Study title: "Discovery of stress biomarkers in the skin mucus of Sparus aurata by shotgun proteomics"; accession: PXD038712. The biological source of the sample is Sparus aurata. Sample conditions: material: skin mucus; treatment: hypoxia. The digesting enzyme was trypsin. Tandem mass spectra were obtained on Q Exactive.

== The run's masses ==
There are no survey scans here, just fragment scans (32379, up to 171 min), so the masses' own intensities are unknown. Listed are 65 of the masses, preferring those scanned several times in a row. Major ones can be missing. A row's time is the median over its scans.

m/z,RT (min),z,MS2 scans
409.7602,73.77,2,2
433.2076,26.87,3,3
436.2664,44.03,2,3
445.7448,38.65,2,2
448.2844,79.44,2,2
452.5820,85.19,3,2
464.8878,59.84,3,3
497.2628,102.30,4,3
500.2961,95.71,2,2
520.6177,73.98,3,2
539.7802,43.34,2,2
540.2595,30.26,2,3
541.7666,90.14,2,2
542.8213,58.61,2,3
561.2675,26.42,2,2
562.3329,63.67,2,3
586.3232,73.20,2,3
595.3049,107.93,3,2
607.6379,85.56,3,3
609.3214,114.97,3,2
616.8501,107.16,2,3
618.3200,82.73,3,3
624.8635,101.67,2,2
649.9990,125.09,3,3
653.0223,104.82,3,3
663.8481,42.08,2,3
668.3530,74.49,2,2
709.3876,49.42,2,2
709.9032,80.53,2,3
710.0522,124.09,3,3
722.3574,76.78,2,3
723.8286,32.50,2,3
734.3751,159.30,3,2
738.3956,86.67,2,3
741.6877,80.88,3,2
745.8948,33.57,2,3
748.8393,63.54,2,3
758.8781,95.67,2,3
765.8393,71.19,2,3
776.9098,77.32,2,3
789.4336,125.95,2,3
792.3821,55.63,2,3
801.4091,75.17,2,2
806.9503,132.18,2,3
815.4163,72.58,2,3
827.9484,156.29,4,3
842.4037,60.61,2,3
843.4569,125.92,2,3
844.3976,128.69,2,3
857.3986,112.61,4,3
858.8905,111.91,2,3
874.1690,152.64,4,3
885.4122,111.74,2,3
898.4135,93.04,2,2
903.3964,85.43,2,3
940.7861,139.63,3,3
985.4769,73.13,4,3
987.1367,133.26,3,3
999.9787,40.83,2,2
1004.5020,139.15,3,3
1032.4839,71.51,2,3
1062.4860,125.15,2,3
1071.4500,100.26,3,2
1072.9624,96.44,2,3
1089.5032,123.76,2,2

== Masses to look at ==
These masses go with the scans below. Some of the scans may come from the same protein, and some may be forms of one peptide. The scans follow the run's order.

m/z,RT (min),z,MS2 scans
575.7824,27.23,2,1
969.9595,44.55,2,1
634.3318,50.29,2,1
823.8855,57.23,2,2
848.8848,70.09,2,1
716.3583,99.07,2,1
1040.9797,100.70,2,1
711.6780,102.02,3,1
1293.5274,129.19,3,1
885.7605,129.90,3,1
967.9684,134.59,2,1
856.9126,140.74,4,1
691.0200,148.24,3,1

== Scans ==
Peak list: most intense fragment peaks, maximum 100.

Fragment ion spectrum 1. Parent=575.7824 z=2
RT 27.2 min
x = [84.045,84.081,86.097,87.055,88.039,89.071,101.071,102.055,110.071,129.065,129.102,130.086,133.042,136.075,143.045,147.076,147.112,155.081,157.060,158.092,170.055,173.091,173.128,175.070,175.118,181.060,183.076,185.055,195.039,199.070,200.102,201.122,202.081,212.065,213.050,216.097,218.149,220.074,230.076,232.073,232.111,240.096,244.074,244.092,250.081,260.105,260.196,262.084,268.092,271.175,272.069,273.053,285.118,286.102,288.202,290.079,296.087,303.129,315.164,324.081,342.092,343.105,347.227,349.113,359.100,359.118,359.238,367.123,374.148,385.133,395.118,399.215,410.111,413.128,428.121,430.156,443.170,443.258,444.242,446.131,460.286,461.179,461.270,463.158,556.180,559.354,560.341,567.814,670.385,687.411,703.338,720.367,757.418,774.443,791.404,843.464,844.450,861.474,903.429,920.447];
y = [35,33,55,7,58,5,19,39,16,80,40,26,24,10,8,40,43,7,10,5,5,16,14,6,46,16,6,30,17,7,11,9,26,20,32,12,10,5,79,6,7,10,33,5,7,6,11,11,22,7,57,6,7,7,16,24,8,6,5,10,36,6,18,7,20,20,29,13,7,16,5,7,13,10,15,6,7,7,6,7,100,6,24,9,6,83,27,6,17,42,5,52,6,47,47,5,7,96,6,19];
Assigned peaks: 175.12: y1; 288.20: y2; 359.24: y3; 460.29: y4; 559.35: y5; 687.41: y6; 774.44: y7; 861.47: y8; 290.08: b2; 158.09: y1-NH3; 271.18: y2-NH3; 443.26: y4-NH3; 670.39: y6-NH3; 757.42: y7-NH3; 843.46: y8-H2O; 844.45: y8-NH3; 272.07: b2-H2O; 359.10: b3-H2O; 446.13: b4-H2O; 102.06: a1; 262.08: a2; 349.11: a3; 285.12: internal-SSQ-H2O; 303.13: internal-SSQ; 315.16: internal-SQV; 463.16: internal-C[Carbamidomethyl]SSQ; 84.05: imm E-H2O; 86.10: imm L/I; 101.07: imm Q; 133.04: imm C(cam)
Match: EC[Carbamidomethyl]SSQVTALR
Conf.: 99%
Source protein: Adenylosuccinate synthetase (adssl, A0A671TPA6)
Likely interfering peptide: DNEAC[Carbamidomethyl]VNSIK (2+), giving 147.11: y1; 230.08: b2; 260.20: y2; 347.23: y3; 359.12: b3; 430.16: b4; 461.27: y4; 560.34: y5; 720.37: y6; 791.40: y7; 920.45: y8

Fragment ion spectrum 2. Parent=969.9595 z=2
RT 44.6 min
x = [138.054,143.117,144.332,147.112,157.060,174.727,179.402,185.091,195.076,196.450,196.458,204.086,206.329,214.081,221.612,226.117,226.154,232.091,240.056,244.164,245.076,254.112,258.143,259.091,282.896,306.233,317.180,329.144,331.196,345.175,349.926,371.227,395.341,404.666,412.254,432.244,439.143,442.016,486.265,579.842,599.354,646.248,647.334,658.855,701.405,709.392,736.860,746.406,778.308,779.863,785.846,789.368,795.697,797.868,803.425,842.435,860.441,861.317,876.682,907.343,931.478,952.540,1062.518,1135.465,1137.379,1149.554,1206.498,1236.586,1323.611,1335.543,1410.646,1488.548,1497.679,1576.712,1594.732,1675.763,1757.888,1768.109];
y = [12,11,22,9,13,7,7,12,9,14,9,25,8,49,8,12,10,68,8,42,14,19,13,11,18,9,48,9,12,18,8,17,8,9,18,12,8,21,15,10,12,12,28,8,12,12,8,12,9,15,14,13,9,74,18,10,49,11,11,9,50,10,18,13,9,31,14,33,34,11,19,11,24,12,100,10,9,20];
Assigned peaks: 147.11: y1; 244.16: y2; 331.20: y3; 432.24: y4; 647.33: y6; 746.41: y7; 803.43: y8; 860.44: y9; 931.48: y10; 1062.52: y11; 1149.55: y12; 1236.59: y13; 1323.61: y14; 1410.65: y15; 1497.68: y16; 1594.73: y17; 797.87: y17++; 232.09: b3; 345.18: b4; 226.15: y2-H2O; 842.44: y9-H2O; 1576.71: y17-H2O; 157.06: b2-H2O; 214.08: b3-H2O; 317.18: a4; 185.09: internal-PS; 258.14: internal-SGL
Match: SSGLPSSSSSMAGGVSQTSPK
Conf.: 99%
Source protein: Interferon regulatory factor 2 binding protein 1 (irf2bp1, A0A671VB15)

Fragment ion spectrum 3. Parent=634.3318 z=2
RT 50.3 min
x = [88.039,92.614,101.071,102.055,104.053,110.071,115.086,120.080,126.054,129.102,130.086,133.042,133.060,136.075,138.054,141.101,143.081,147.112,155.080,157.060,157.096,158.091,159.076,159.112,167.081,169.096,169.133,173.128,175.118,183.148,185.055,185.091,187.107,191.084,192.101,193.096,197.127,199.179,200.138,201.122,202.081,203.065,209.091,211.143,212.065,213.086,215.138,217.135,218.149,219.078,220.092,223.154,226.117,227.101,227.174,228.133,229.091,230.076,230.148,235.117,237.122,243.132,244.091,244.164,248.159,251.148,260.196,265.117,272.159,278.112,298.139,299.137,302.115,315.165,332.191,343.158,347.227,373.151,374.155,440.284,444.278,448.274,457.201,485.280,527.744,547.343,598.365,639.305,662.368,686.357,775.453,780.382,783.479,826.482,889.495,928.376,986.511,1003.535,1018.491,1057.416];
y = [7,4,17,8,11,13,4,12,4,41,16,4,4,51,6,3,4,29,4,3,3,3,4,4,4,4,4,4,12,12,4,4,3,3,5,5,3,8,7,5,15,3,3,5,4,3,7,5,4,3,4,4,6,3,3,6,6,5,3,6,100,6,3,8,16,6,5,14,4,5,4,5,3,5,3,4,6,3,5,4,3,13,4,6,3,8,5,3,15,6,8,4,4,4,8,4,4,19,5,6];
Assigned peaks: 147.11: y1; 248.16: y2; 347.23: y3; 448.27: y4; 547.34: y5; 662.37: y6; 775.45: y7; 889.50: y8; 1003.54: y9; 265.12: b2; 129.10: y1-H2O; 130.09: y1-NH3; 230.15: y2-H2O; 986.51: y9-NH3; 237.12: a2; 343.16: internal-NLD; 457.20: internal-NNLD; 88.04: imm D; 136.08: imm Y
Match: TYNNLDVTVTK
Conf.: 99%
Source protein: 5'-AMP-activated protein kinase subunit gamma-1 (PRKAG1, A0A671TH56)

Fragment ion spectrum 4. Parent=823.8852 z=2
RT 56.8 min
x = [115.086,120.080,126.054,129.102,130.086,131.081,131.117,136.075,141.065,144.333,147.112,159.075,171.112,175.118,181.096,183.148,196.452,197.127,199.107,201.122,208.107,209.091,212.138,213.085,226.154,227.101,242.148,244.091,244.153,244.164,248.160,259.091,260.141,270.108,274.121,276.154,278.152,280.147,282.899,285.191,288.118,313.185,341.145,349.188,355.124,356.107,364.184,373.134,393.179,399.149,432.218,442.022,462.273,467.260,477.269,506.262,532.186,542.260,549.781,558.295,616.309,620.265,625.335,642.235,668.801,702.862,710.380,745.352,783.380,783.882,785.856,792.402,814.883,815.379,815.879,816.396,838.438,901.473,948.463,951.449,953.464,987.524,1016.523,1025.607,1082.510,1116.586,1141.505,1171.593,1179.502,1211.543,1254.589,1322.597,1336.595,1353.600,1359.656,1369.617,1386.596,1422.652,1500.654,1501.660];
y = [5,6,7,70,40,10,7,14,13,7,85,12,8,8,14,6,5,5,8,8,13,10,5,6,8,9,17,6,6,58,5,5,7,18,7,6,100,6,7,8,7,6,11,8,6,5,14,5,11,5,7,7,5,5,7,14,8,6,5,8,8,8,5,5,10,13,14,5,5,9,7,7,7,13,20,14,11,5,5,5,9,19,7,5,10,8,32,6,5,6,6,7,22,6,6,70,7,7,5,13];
Assigned peaks: 147.11: y1; 278.15: y2; 393.18: y3; 506.26: y4; 987.52: y8; 558.30: y9++; 1359.66: y11; 159.08: b2; 288.12: b3; 532.19: b5; 1141.51: b10; 1254.59: b11; 1369.62: b12; 1500.65: b13; 129.10: y1-H2O; 130.09: y1-NH3; 260.14: y2-H2O; 549.78: y9-NH3++; 141.07: b2-H2O; 270.11: b3-H2O; 399.15: b4-H2O; 642.24: b6-H2O; 131.08: a2; 814.88: parent-H2O++; 244.09: internal-DQ; 259.09: internal-EE; 341.15: internal-DQP; 355.12: internal-EDQ-H2O; 373.13: internal-EDQ; 710.38: internal-PRIDID; 815.38: parent-H2O++ isotope; 815.88: parent-H2O++ 2nd isotope
Match: GTEEDQPRIDIDMK
Conf.: 99%
Source protein: Plastin-3 (PLS3, A0A671X3K8)

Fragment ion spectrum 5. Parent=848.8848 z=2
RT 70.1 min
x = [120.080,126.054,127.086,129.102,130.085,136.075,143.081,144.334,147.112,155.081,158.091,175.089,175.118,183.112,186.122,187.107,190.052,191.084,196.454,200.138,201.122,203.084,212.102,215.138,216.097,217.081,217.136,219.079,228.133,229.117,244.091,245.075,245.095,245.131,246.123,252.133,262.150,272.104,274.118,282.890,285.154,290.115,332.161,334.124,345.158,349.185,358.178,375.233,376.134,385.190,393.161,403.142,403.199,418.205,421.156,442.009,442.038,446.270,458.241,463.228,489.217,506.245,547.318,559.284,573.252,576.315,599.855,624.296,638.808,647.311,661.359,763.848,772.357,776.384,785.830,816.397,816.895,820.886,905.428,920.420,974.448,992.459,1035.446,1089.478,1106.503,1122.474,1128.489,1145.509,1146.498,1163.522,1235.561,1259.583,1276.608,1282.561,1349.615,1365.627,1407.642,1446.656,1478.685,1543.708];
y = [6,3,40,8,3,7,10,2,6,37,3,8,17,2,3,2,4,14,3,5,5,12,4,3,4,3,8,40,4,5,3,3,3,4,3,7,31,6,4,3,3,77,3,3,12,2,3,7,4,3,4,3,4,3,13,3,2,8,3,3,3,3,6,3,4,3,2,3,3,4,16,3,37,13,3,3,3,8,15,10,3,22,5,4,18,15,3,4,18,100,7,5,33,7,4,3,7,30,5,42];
Assigned peaks: 175.12: y1; 262.15: y2; 375.23: y3; 446.27: y4; 547.32: y5; 661.36: y6; 776.38: y7; 905.43: y8; 992.46: y9; 1106.50: y10; 1163.52: y11; 1276.61: y12; 638.81: y12++; 1407.64: y13; 1478.69: y14; 219.08: b2; 290.12: b3; 421.16: b4; 158.09: y1-NH3; 974.45: y9-H2O; 1089.48: y10-NH3; 1145.51: y11-H2O; 1146.50: y11-NH3; 1259.58: y12-NH3; 272.10: b3-H2O; 403.14: b4-H2O; 573.25: b6-H2O; 191.08: a2; 393.16: a4; 175.09: internal-MA-CO; 183.11: internal-LS-H2O; 201.12: internal-LS; 203.08: internal-MA; 216.10: internal-NT; 217.08: internal-SE; 217.14: internal-ML-CO; 245.08: internal-ED; 245.13: internal-ML; 285.15: internal-LGN; 334.12: internal-MAM
Match: SMAMLGNSEDNTALSR
Conf.: 99%
Source protein: Sorting nexin-2 (SNX1, A0A671UAB7)

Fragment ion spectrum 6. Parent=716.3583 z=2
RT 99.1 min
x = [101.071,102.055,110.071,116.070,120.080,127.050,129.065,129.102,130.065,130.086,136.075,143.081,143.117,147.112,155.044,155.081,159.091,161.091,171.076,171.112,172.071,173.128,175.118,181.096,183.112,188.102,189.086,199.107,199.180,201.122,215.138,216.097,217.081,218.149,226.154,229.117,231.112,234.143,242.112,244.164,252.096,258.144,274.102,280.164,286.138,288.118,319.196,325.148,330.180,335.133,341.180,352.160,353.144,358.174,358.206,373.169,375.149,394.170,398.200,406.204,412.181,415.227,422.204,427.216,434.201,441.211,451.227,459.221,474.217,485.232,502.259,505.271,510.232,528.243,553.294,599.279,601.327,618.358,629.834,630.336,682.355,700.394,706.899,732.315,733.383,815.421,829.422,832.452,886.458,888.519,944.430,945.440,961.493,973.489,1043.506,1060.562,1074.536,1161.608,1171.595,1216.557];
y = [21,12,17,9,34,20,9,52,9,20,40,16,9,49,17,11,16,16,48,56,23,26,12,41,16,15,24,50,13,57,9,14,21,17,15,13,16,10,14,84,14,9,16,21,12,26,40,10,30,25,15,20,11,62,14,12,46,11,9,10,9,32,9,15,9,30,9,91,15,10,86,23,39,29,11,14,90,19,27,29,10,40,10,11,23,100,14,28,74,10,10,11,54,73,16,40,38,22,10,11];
Assigned peaks: 147.11: y1; 244.16: y2; 358.21: y3; 415.23: y4; 502.26: y5; 601.33: y6; 700.39: y7; 815.42: y8; 886.46: y9; 973.49: y10; 1074.54: y11; 358.17: b3; 459.22: b4; 732.32: b7; 129.10: y1-H2O; 130.09: y1-NH3; 226.15: y2-H2O; 341.18: y3-NH3; 398.20: y4-NH3; 485.23: y5-NH3; 441.21: b4-H2O; 528.24: b5-H2O; 599.28: b6-H2O; 231.11: a2; 330.18: a3; 161.09: internal-TS-CO; 171.08: internal-TS-H2O; 172.07: internal-GN; 173.13: internal-VT-CO; 183.11: internal-VT-H2O; 189.09: internal-TS; 201.12: internal-VT; 274.10: internal-SAD; 286.14: internal-ADV; 373.17: internal-SADV; 375.15: internal-TSAD; 101.07: imm Q; 120.08: imm F
Match: [Gln->pyro-Glu]-QFVTSADVVSGNPK
Conf.: 99%
Source protein: Plastin-3 (PLS3, A0A671X3K8)

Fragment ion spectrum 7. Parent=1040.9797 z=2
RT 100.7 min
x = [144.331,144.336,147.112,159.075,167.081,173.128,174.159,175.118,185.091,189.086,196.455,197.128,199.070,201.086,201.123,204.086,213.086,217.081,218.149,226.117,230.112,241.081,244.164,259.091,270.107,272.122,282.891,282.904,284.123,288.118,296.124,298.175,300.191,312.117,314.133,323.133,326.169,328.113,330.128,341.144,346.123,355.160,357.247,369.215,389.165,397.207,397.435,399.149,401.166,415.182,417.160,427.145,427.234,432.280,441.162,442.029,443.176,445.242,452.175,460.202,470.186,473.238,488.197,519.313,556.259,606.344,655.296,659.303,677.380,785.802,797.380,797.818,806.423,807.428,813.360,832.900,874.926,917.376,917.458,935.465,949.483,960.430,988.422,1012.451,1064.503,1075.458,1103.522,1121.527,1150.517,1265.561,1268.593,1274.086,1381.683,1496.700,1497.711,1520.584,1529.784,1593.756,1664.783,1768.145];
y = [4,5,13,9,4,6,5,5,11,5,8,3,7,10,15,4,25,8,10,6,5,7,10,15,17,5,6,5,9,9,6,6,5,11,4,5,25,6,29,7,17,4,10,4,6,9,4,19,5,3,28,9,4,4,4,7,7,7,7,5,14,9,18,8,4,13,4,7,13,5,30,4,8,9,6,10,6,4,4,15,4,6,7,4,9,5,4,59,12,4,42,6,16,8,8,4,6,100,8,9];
Assigned peaks: 147.11: y1; 218.15: y2; 432.28: y4; 519.31: y5; 606.34: y6; 677.38: y7; 806.42: y8; 935.47: y9; 1064.50: y10; 1121.53: y11; 1268.59: y12; 1381.68: y13; 1496.70: y14; 1593.76: y15; 797.38: y15++; 1664.78: y16; 832.90: y16++; 159.08: b2; 288.12: b3; 417.16: b4; 488.20: b5; 813.36: b8; 960.43: b9; 201.12: y2-NH3; 917.46: y9-H2O; 1103.52: y11-H2O; 270.11: b3-H2O; 399.15: b4-H2O; 470.19: b5-H2O; 389.17: a4; 460.20: a5; 185.09: internal-PD-CO; 189.09: internal-ST; 199.07: internal-SE-H2O; 201.09: internal-EA; 213.09: internal-PD; 217.08: internal-SE; 241.08: internal-EE-H2O; 259.09: internal-EE; 284.12: internal-APD; 312.12: internal-EEA-H2O; 326.17: internal-PDL; 328.11: internal-SEE-H2O; 330.13: internal-EEA; 346.12: internal-SEE; 397.21: internal-APDL; 473.24: internal-PDLF; 659.30: internal-PDLFGE; 807.43: y8 isotope; 1497.71: y14 isotope
Match: ASEEAPDLFGEEEASSTLAK
Conf.: 99%
Source protein: Sorting nexin-2 (SNX1, A0A671UAB7)

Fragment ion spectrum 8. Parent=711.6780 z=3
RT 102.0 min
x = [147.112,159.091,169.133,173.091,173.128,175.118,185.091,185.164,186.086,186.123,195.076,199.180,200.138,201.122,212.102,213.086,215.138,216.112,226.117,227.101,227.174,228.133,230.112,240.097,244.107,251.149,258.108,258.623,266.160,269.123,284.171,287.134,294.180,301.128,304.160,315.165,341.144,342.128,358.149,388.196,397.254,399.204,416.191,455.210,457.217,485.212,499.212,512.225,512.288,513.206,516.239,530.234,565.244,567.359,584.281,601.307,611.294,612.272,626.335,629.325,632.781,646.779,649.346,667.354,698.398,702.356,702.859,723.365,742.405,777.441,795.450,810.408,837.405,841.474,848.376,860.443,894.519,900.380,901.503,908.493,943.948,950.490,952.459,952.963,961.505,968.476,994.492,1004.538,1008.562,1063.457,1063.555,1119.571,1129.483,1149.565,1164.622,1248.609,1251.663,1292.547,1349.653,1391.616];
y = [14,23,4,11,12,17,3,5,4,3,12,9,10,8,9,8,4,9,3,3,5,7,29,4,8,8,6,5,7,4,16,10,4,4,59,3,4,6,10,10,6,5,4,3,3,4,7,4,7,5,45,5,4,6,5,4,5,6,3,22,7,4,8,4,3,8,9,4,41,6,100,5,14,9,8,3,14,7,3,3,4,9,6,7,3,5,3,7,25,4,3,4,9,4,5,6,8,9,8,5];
Assigned peaks: 175.12: y1; 304.16: y2; 516.24: y4; 258.62: y4++; 629.33: y5; 315.17: y5++; 742.41: y6; 841.47: y7; 1004.54: y8; 1119.57: y9; 1248.61: y10; 1349.65: y11; 952.46: y16++; 230.11: b2; 287.13: b3; 1129.48: b10; 565.24: b10++; 1292.55: b11; 646.78: b11++; 1391.62: b12; 499.21: y4-NH3; 943.95: y16-NH3++; 212.10: b2-H2O; 213.09: b2-NH3; 269.12: b3-H2O; 342.13: internal-PDE; 455.21: internal-LPDE; 952.96: y16++ isotope
Match: TQGVFNHTEDYVLLPDER
Conf.: 99%
Source protein: Cleavage stimulation factor subunit 1 (CSTF1, A0A671X343)

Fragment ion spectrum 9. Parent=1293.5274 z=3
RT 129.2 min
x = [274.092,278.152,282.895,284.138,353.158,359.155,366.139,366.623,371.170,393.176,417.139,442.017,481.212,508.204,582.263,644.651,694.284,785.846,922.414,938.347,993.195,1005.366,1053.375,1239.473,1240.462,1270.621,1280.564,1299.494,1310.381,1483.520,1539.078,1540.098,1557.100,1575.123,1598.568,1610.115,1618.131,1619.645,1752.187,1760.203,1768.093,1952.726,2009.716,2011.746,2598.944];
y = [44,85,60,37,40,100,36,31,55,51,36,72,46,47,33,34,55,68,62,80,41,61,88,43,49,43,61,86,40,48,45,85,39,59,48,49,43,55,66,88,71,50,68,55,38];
Assigned peaks: no ion series assigned
Match: not identified

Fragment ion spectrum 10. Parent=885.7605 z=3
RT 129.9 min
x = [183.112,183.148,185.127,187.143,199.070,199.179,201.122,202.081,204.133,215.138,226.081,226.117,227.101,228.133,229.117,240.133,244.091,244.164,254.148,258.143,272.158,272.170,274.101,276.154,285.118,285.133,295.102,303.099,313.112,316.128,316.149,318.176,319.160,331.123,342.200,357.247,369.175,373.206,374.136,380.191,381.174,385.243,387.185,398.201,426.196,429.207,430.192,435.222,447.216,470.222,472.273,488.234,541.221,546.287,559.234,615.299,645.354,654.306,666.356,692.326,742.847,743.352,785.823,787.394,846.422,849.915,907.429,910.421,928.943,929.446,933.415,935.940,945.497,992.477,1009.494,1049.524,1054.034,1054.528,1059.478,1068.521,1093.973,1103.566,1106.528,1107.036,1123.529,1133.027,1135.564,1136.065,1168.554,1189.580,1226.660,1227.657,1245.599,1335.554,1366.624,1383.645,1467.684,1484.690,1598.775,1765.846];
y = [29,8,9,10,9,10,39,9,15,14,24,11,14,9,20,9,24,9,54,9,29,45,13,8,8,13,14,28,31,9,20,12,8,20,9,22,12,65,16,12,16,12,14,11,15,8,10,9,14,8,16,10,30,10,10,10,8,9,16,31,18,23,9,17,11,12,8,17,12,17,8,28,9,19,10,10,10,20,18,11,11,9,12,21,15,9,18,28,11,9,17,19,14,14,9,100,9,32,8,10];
Assigned peaks: 666.36: y5; 910.42: y7; 1009.49: y8; 1123.53: y9; 1383.65: y11; 692.33: y11++; 1484.69: y12; 742.85: y12++; 849.92: y14++; 907.43: y15++; 935.94: y16++; 992.48: y17++; 1106.53: y19++; 244.09: b2; 331.12: b3; 559.23: b5; 1366.62: y11-NH3; 226.08: b2-H2O; 313.11: b3-H2O; 426.20: b4-H2O; 541.22: b5-H2O; 654.31: b6-H2O; 274.10: internal-GDT; 316.15: internal-SID; 342.20: internal-IDI; 387.19: internal-LGDT; 430.19: internal-NSID; 743.35: y12++ isotope; 1107.04: y19++ isotope
Match: ENSIDILGDTITPYNVEDSERFK
Conf.: 99%
Source protein: CXXC motif containing zinc binding protein (CZIB, A0A671UP49)

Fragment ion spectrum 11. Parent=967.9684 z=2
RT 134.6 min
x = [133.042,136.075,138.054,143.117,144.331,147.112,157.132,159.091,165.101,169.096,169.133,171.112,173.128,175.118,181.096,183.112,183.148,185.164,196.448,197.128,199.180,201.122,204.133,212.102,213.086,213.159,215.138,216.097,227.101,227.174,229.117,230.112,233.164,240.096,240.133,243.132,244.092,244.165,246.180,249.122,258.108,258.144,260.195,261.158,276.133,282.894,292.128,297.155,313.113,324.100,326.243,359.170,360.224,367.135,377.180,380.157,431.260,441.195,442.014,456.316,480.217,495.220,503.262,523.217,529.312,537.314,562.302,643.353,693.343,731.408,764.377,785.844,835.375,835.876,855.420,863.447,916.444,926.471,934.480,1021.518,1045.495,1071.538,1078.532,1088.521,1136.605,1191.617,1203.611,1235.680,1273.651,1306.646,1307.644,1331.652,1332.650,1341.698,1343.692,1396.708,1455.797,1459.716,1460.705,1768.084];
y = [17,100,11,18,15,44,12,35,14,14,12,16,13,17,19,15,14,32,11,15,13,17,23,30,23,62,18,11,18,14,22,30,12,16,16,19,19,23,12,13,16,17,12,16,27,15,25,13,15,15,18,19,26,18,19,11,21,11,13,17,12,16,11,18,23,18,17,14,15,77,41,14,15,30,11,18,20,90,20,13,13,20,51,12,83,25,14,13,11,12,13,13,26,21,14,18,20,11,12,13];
Assigned peaks: 147.11: y1; 204.13: y2; 360.22: y4; 431.26: y5; 562.30: y6; 693.34: y7; 764.38: y8; 863.45: y9; 934.48: y10; 1021.52: y11; 1078.53: y12; 1191.62: y13; 1306.65: y14; 171.11: b2; 143.12: a2; 1307.64: y14 isotope
Match: GIGGSEQDLGSAVAMMAGVGK
Conf.: 99%
Source protein: Copper chaperone for superoxide dismutase (CCS, A0A671VKF1)
Likely interfering peptide: QTFYC[Carbamidomethyl]VPIPGENPWVK (2+), giving 230.11: b2; 246.18: y2; 377.18: b3; 529.31: y4; 643.35: y5; 926.47: y8; 1136.61: y10; 1235.68: y11

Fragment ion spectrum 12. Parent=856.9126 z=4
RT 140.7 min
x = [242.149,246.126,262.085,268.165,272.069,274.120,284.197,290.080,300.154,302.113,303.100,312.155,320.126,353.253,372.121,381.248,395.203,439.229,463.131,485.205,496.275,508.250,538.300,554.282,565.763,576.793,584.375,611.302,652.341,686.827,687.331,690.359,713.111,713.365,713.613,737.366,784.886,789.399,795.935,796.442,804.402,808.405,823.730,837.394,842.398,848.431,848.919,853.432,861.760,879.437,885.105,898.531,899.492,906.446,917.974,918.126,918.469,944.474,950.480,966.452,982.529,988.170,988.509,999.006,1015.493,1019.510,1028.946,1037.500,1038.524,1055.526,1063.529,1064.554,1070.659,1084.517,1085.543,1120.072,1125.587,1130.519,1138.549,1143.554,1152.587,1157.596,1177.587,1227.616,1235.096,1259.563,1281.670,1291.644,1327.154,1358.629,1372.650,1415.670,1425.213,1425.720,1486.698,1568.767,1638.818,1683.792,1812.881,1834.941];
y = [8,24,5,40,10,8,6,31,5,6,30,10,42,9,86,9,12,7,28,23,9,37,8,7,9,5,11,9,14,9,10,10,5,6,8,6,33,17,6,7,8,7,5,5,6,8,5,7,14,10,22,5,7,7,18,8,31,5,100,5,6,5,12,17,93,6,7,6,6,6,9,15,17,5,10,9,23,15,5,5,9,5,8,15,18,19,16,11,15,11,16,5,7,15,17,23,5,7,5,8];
Assigned peaks: 439.23: y3; 538.30: y4; 652.34: y5; 789.40: y6; 395.20: y6++; 1015.49: y8; 508.25: y8++; 1130.52: y9; 565.76: y9++; 1259.56: y10; 1372.65: y11; 686.83: y11++; 1568.77: y13; 784.89: y13++; 1683.79: y14; 842.40: y14++; 906.45: y15++; 999.01: y17++; 1063.53: y18++; 1120.07: y19++; 1177.59: y20++; 1235.10: y21++; 823.73: y21+++; 1291.64: y22++; 1327.15: y23++; 885.11: y23+++; 918.13: y24+++; 1425.21: y25++; 950.48: y25+++; 988.17: y26+++; 303.10: b2; 463.13: b3; 246.13: internal-C[Carbamidomethyl]I-CO; 262.09: internal-EC[Carbamidomethyl]-CO; 268.17: internal-PVA; 272.07: internal-EC[Carbamidomethyl]-H2O; 274.12: internal-C[Carbamidomethyl]I; 284.20: internal-VAI; 290.08: internal-EC[Carbamidomethyl]; 300.15: internal-AID; 312.16: internal-DPV; 381.25: internal-IPVA; 496.28: internal-PVAID; 554.28: internal-PVLED; 611.30: internal-PVAIDD; 687.33: y11++ isotope; 988.51: y26+++ isotope; 1425.72: y25++ isotope
Match: [Acetyl]-MEC[Carbamidomethyl]IPVAIDDLEGKKDPVLEDPEHNVYTR
Conf.: 99%
Source protein: 5'-AMP-activated protein kinase subunit gamma-1 (PRKAG1, A0A671TH56)

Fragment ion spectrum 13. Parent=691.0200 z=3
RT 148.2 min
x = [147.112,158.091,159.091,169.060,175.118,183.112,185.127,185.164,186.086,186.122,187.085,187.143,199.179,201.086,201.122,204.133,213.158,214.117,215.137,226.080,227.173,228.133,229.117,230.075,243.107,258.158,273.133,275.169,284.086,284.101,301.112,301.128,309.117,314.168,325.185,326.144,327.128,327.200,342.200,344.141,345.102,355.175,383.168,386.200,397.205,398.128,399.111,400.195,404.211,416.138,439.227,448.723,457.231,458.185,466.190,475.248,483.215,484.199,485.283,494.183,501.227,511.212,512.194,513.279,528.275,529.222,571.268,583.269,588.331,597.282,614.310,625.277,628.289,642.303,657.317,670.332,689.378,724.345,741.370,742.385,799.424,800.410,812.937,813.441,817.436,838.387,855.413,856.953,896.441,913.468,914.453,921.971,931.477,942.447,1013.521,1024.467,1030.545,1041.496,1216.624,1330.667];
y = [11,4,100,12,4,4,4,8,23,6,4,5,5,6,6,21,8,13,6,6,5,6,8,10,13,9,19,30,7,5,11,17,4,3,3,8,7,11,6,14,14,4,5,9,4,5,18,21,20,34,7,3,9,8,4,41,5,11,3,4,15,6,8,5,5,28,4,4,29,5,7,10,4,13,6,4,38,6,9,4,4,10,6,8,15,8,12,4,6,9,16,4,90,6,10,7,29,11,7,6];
Assigned peaks: 147.11: y1; 204.13: y2; 275.17: y3; 404.21: y4; 475.25: y5; 588.33: y6; 689.38: y7; 817.44: y8; 931.48: y9; 1030.55: y10; 1216.62: y11; 1330.67: y12; 186.09: b2; 301.11: b3; 416.14: b4; 529.22: b5; 642.30: b6; 741.37: b7; 855.41: b8; 1041.50: b9; 186.12: y2-H2O; 386.20: y4-H2O; 799.42: y8-H2O; 800.41: y8-NH3; 913.47: y9-H2O; 914.45: y9-NH3; 1013.52: y10-NH3; 657.32: y12-NH3++; 169.06: b2-NH3; 284.09: b3-NH3; 398.13: b4-H2O; 399.11: b4-NH3; 511.21: b5-H2O; 512.19: b5-NH3; 625.28: b6-NH3; 724.35: b7-NH3; 838.39: b8-NH3; 1024.47: b9-NH3; 158.09: a2; 501.23: a5; 614.31: a6; 185.13: internal-LA; 185.16: internal-IV-CO; 187.14: internal-TL-CO; 199.18: internal-II-CO; 201.09: internal-AE; 201.12: internal-DI-CO; 213.16: internal-IV; 214.12: internal-VN; 215.14: internal-TL; 227.17: internal-II; 229.12: internal-DI; 230.08: internal-ND; 243.11: internal-NQ; 273.13: internal-NW-CO; 301.13: internal-NW; 314.17: internal-LAE; 327.20: internal-IVN; 342.20: internal-DII; 344.14: internal-DDI; 345.10: internal-NDD; 400.20: internal-VNW; 458.19: internal-NDDI; 513.28: internal-IVNW; 159.09: imm W
Match: ANDDIIVNWVNQTLAEAGK
Conf.: 99%
Source protein: Plastin-3 (PLS3, A0A671X3K8)

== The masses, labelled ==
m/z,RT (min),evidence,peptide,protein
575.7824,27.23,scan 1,EC[Carbamidomethyl]SSQVTALR,adssl
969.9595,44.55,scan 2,SSGLPSSSSSMAGGVSQTSPK,irf2bp1
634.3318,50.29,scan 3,TYNNLDVTVTK,PRKAG1
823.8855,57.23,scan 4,GTEEDQPRIDIDMK,PLS3
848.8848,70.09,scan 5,SMAMLGNSEDNTALSR,SNX1
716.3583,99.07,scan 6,[Gln->pyro-Glu]-QFVTSADVVSGNPK,PLS3
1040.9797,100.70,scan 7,ASEEAPDLFGEEEASSTLAK,SNX1
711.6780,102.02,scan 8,TQGVFNHTEDYVLLPDER,CSTF1
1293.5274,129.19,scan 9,no label,-
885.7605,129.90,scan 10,ENSIDILGDTITPYNVEDSERFK,CZIB
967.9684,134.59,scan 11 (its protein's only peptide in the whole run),GIGGSEQDLGSAVAMMAGVGK,CCS (rests on one peptide)
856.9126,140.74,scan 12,[Acetyl]-MEC[Carbamidomethyl]IPVAIDDLEGKKDPVLEDPEHNVYTR,PRKAG1
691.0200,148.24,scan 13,ANDDIIVNWVNQTLAEAGK,PLS3

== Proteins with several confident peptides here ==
- Scans 3 and 12: 2 peptides of 5'-AMP-activated protein kinase subunit gamma-1 (PRKAG1, A0A671TH56). These scans cover residues 1-29 and 252-262 of its 330 residues.
- Scans 4, 6 and 13: 3 peptides of Plastin-3 (PLS3, A0A671X3K8). These scans cover residues 309-322, 347-360 and 515-533 of its 627 residues.
- Scans 5 and 7: 2 peptides of Sorting nexin-2 (SNX1, A0A671UAB7). These scans cover residues 97-116 and 392-407 of its 564 residues.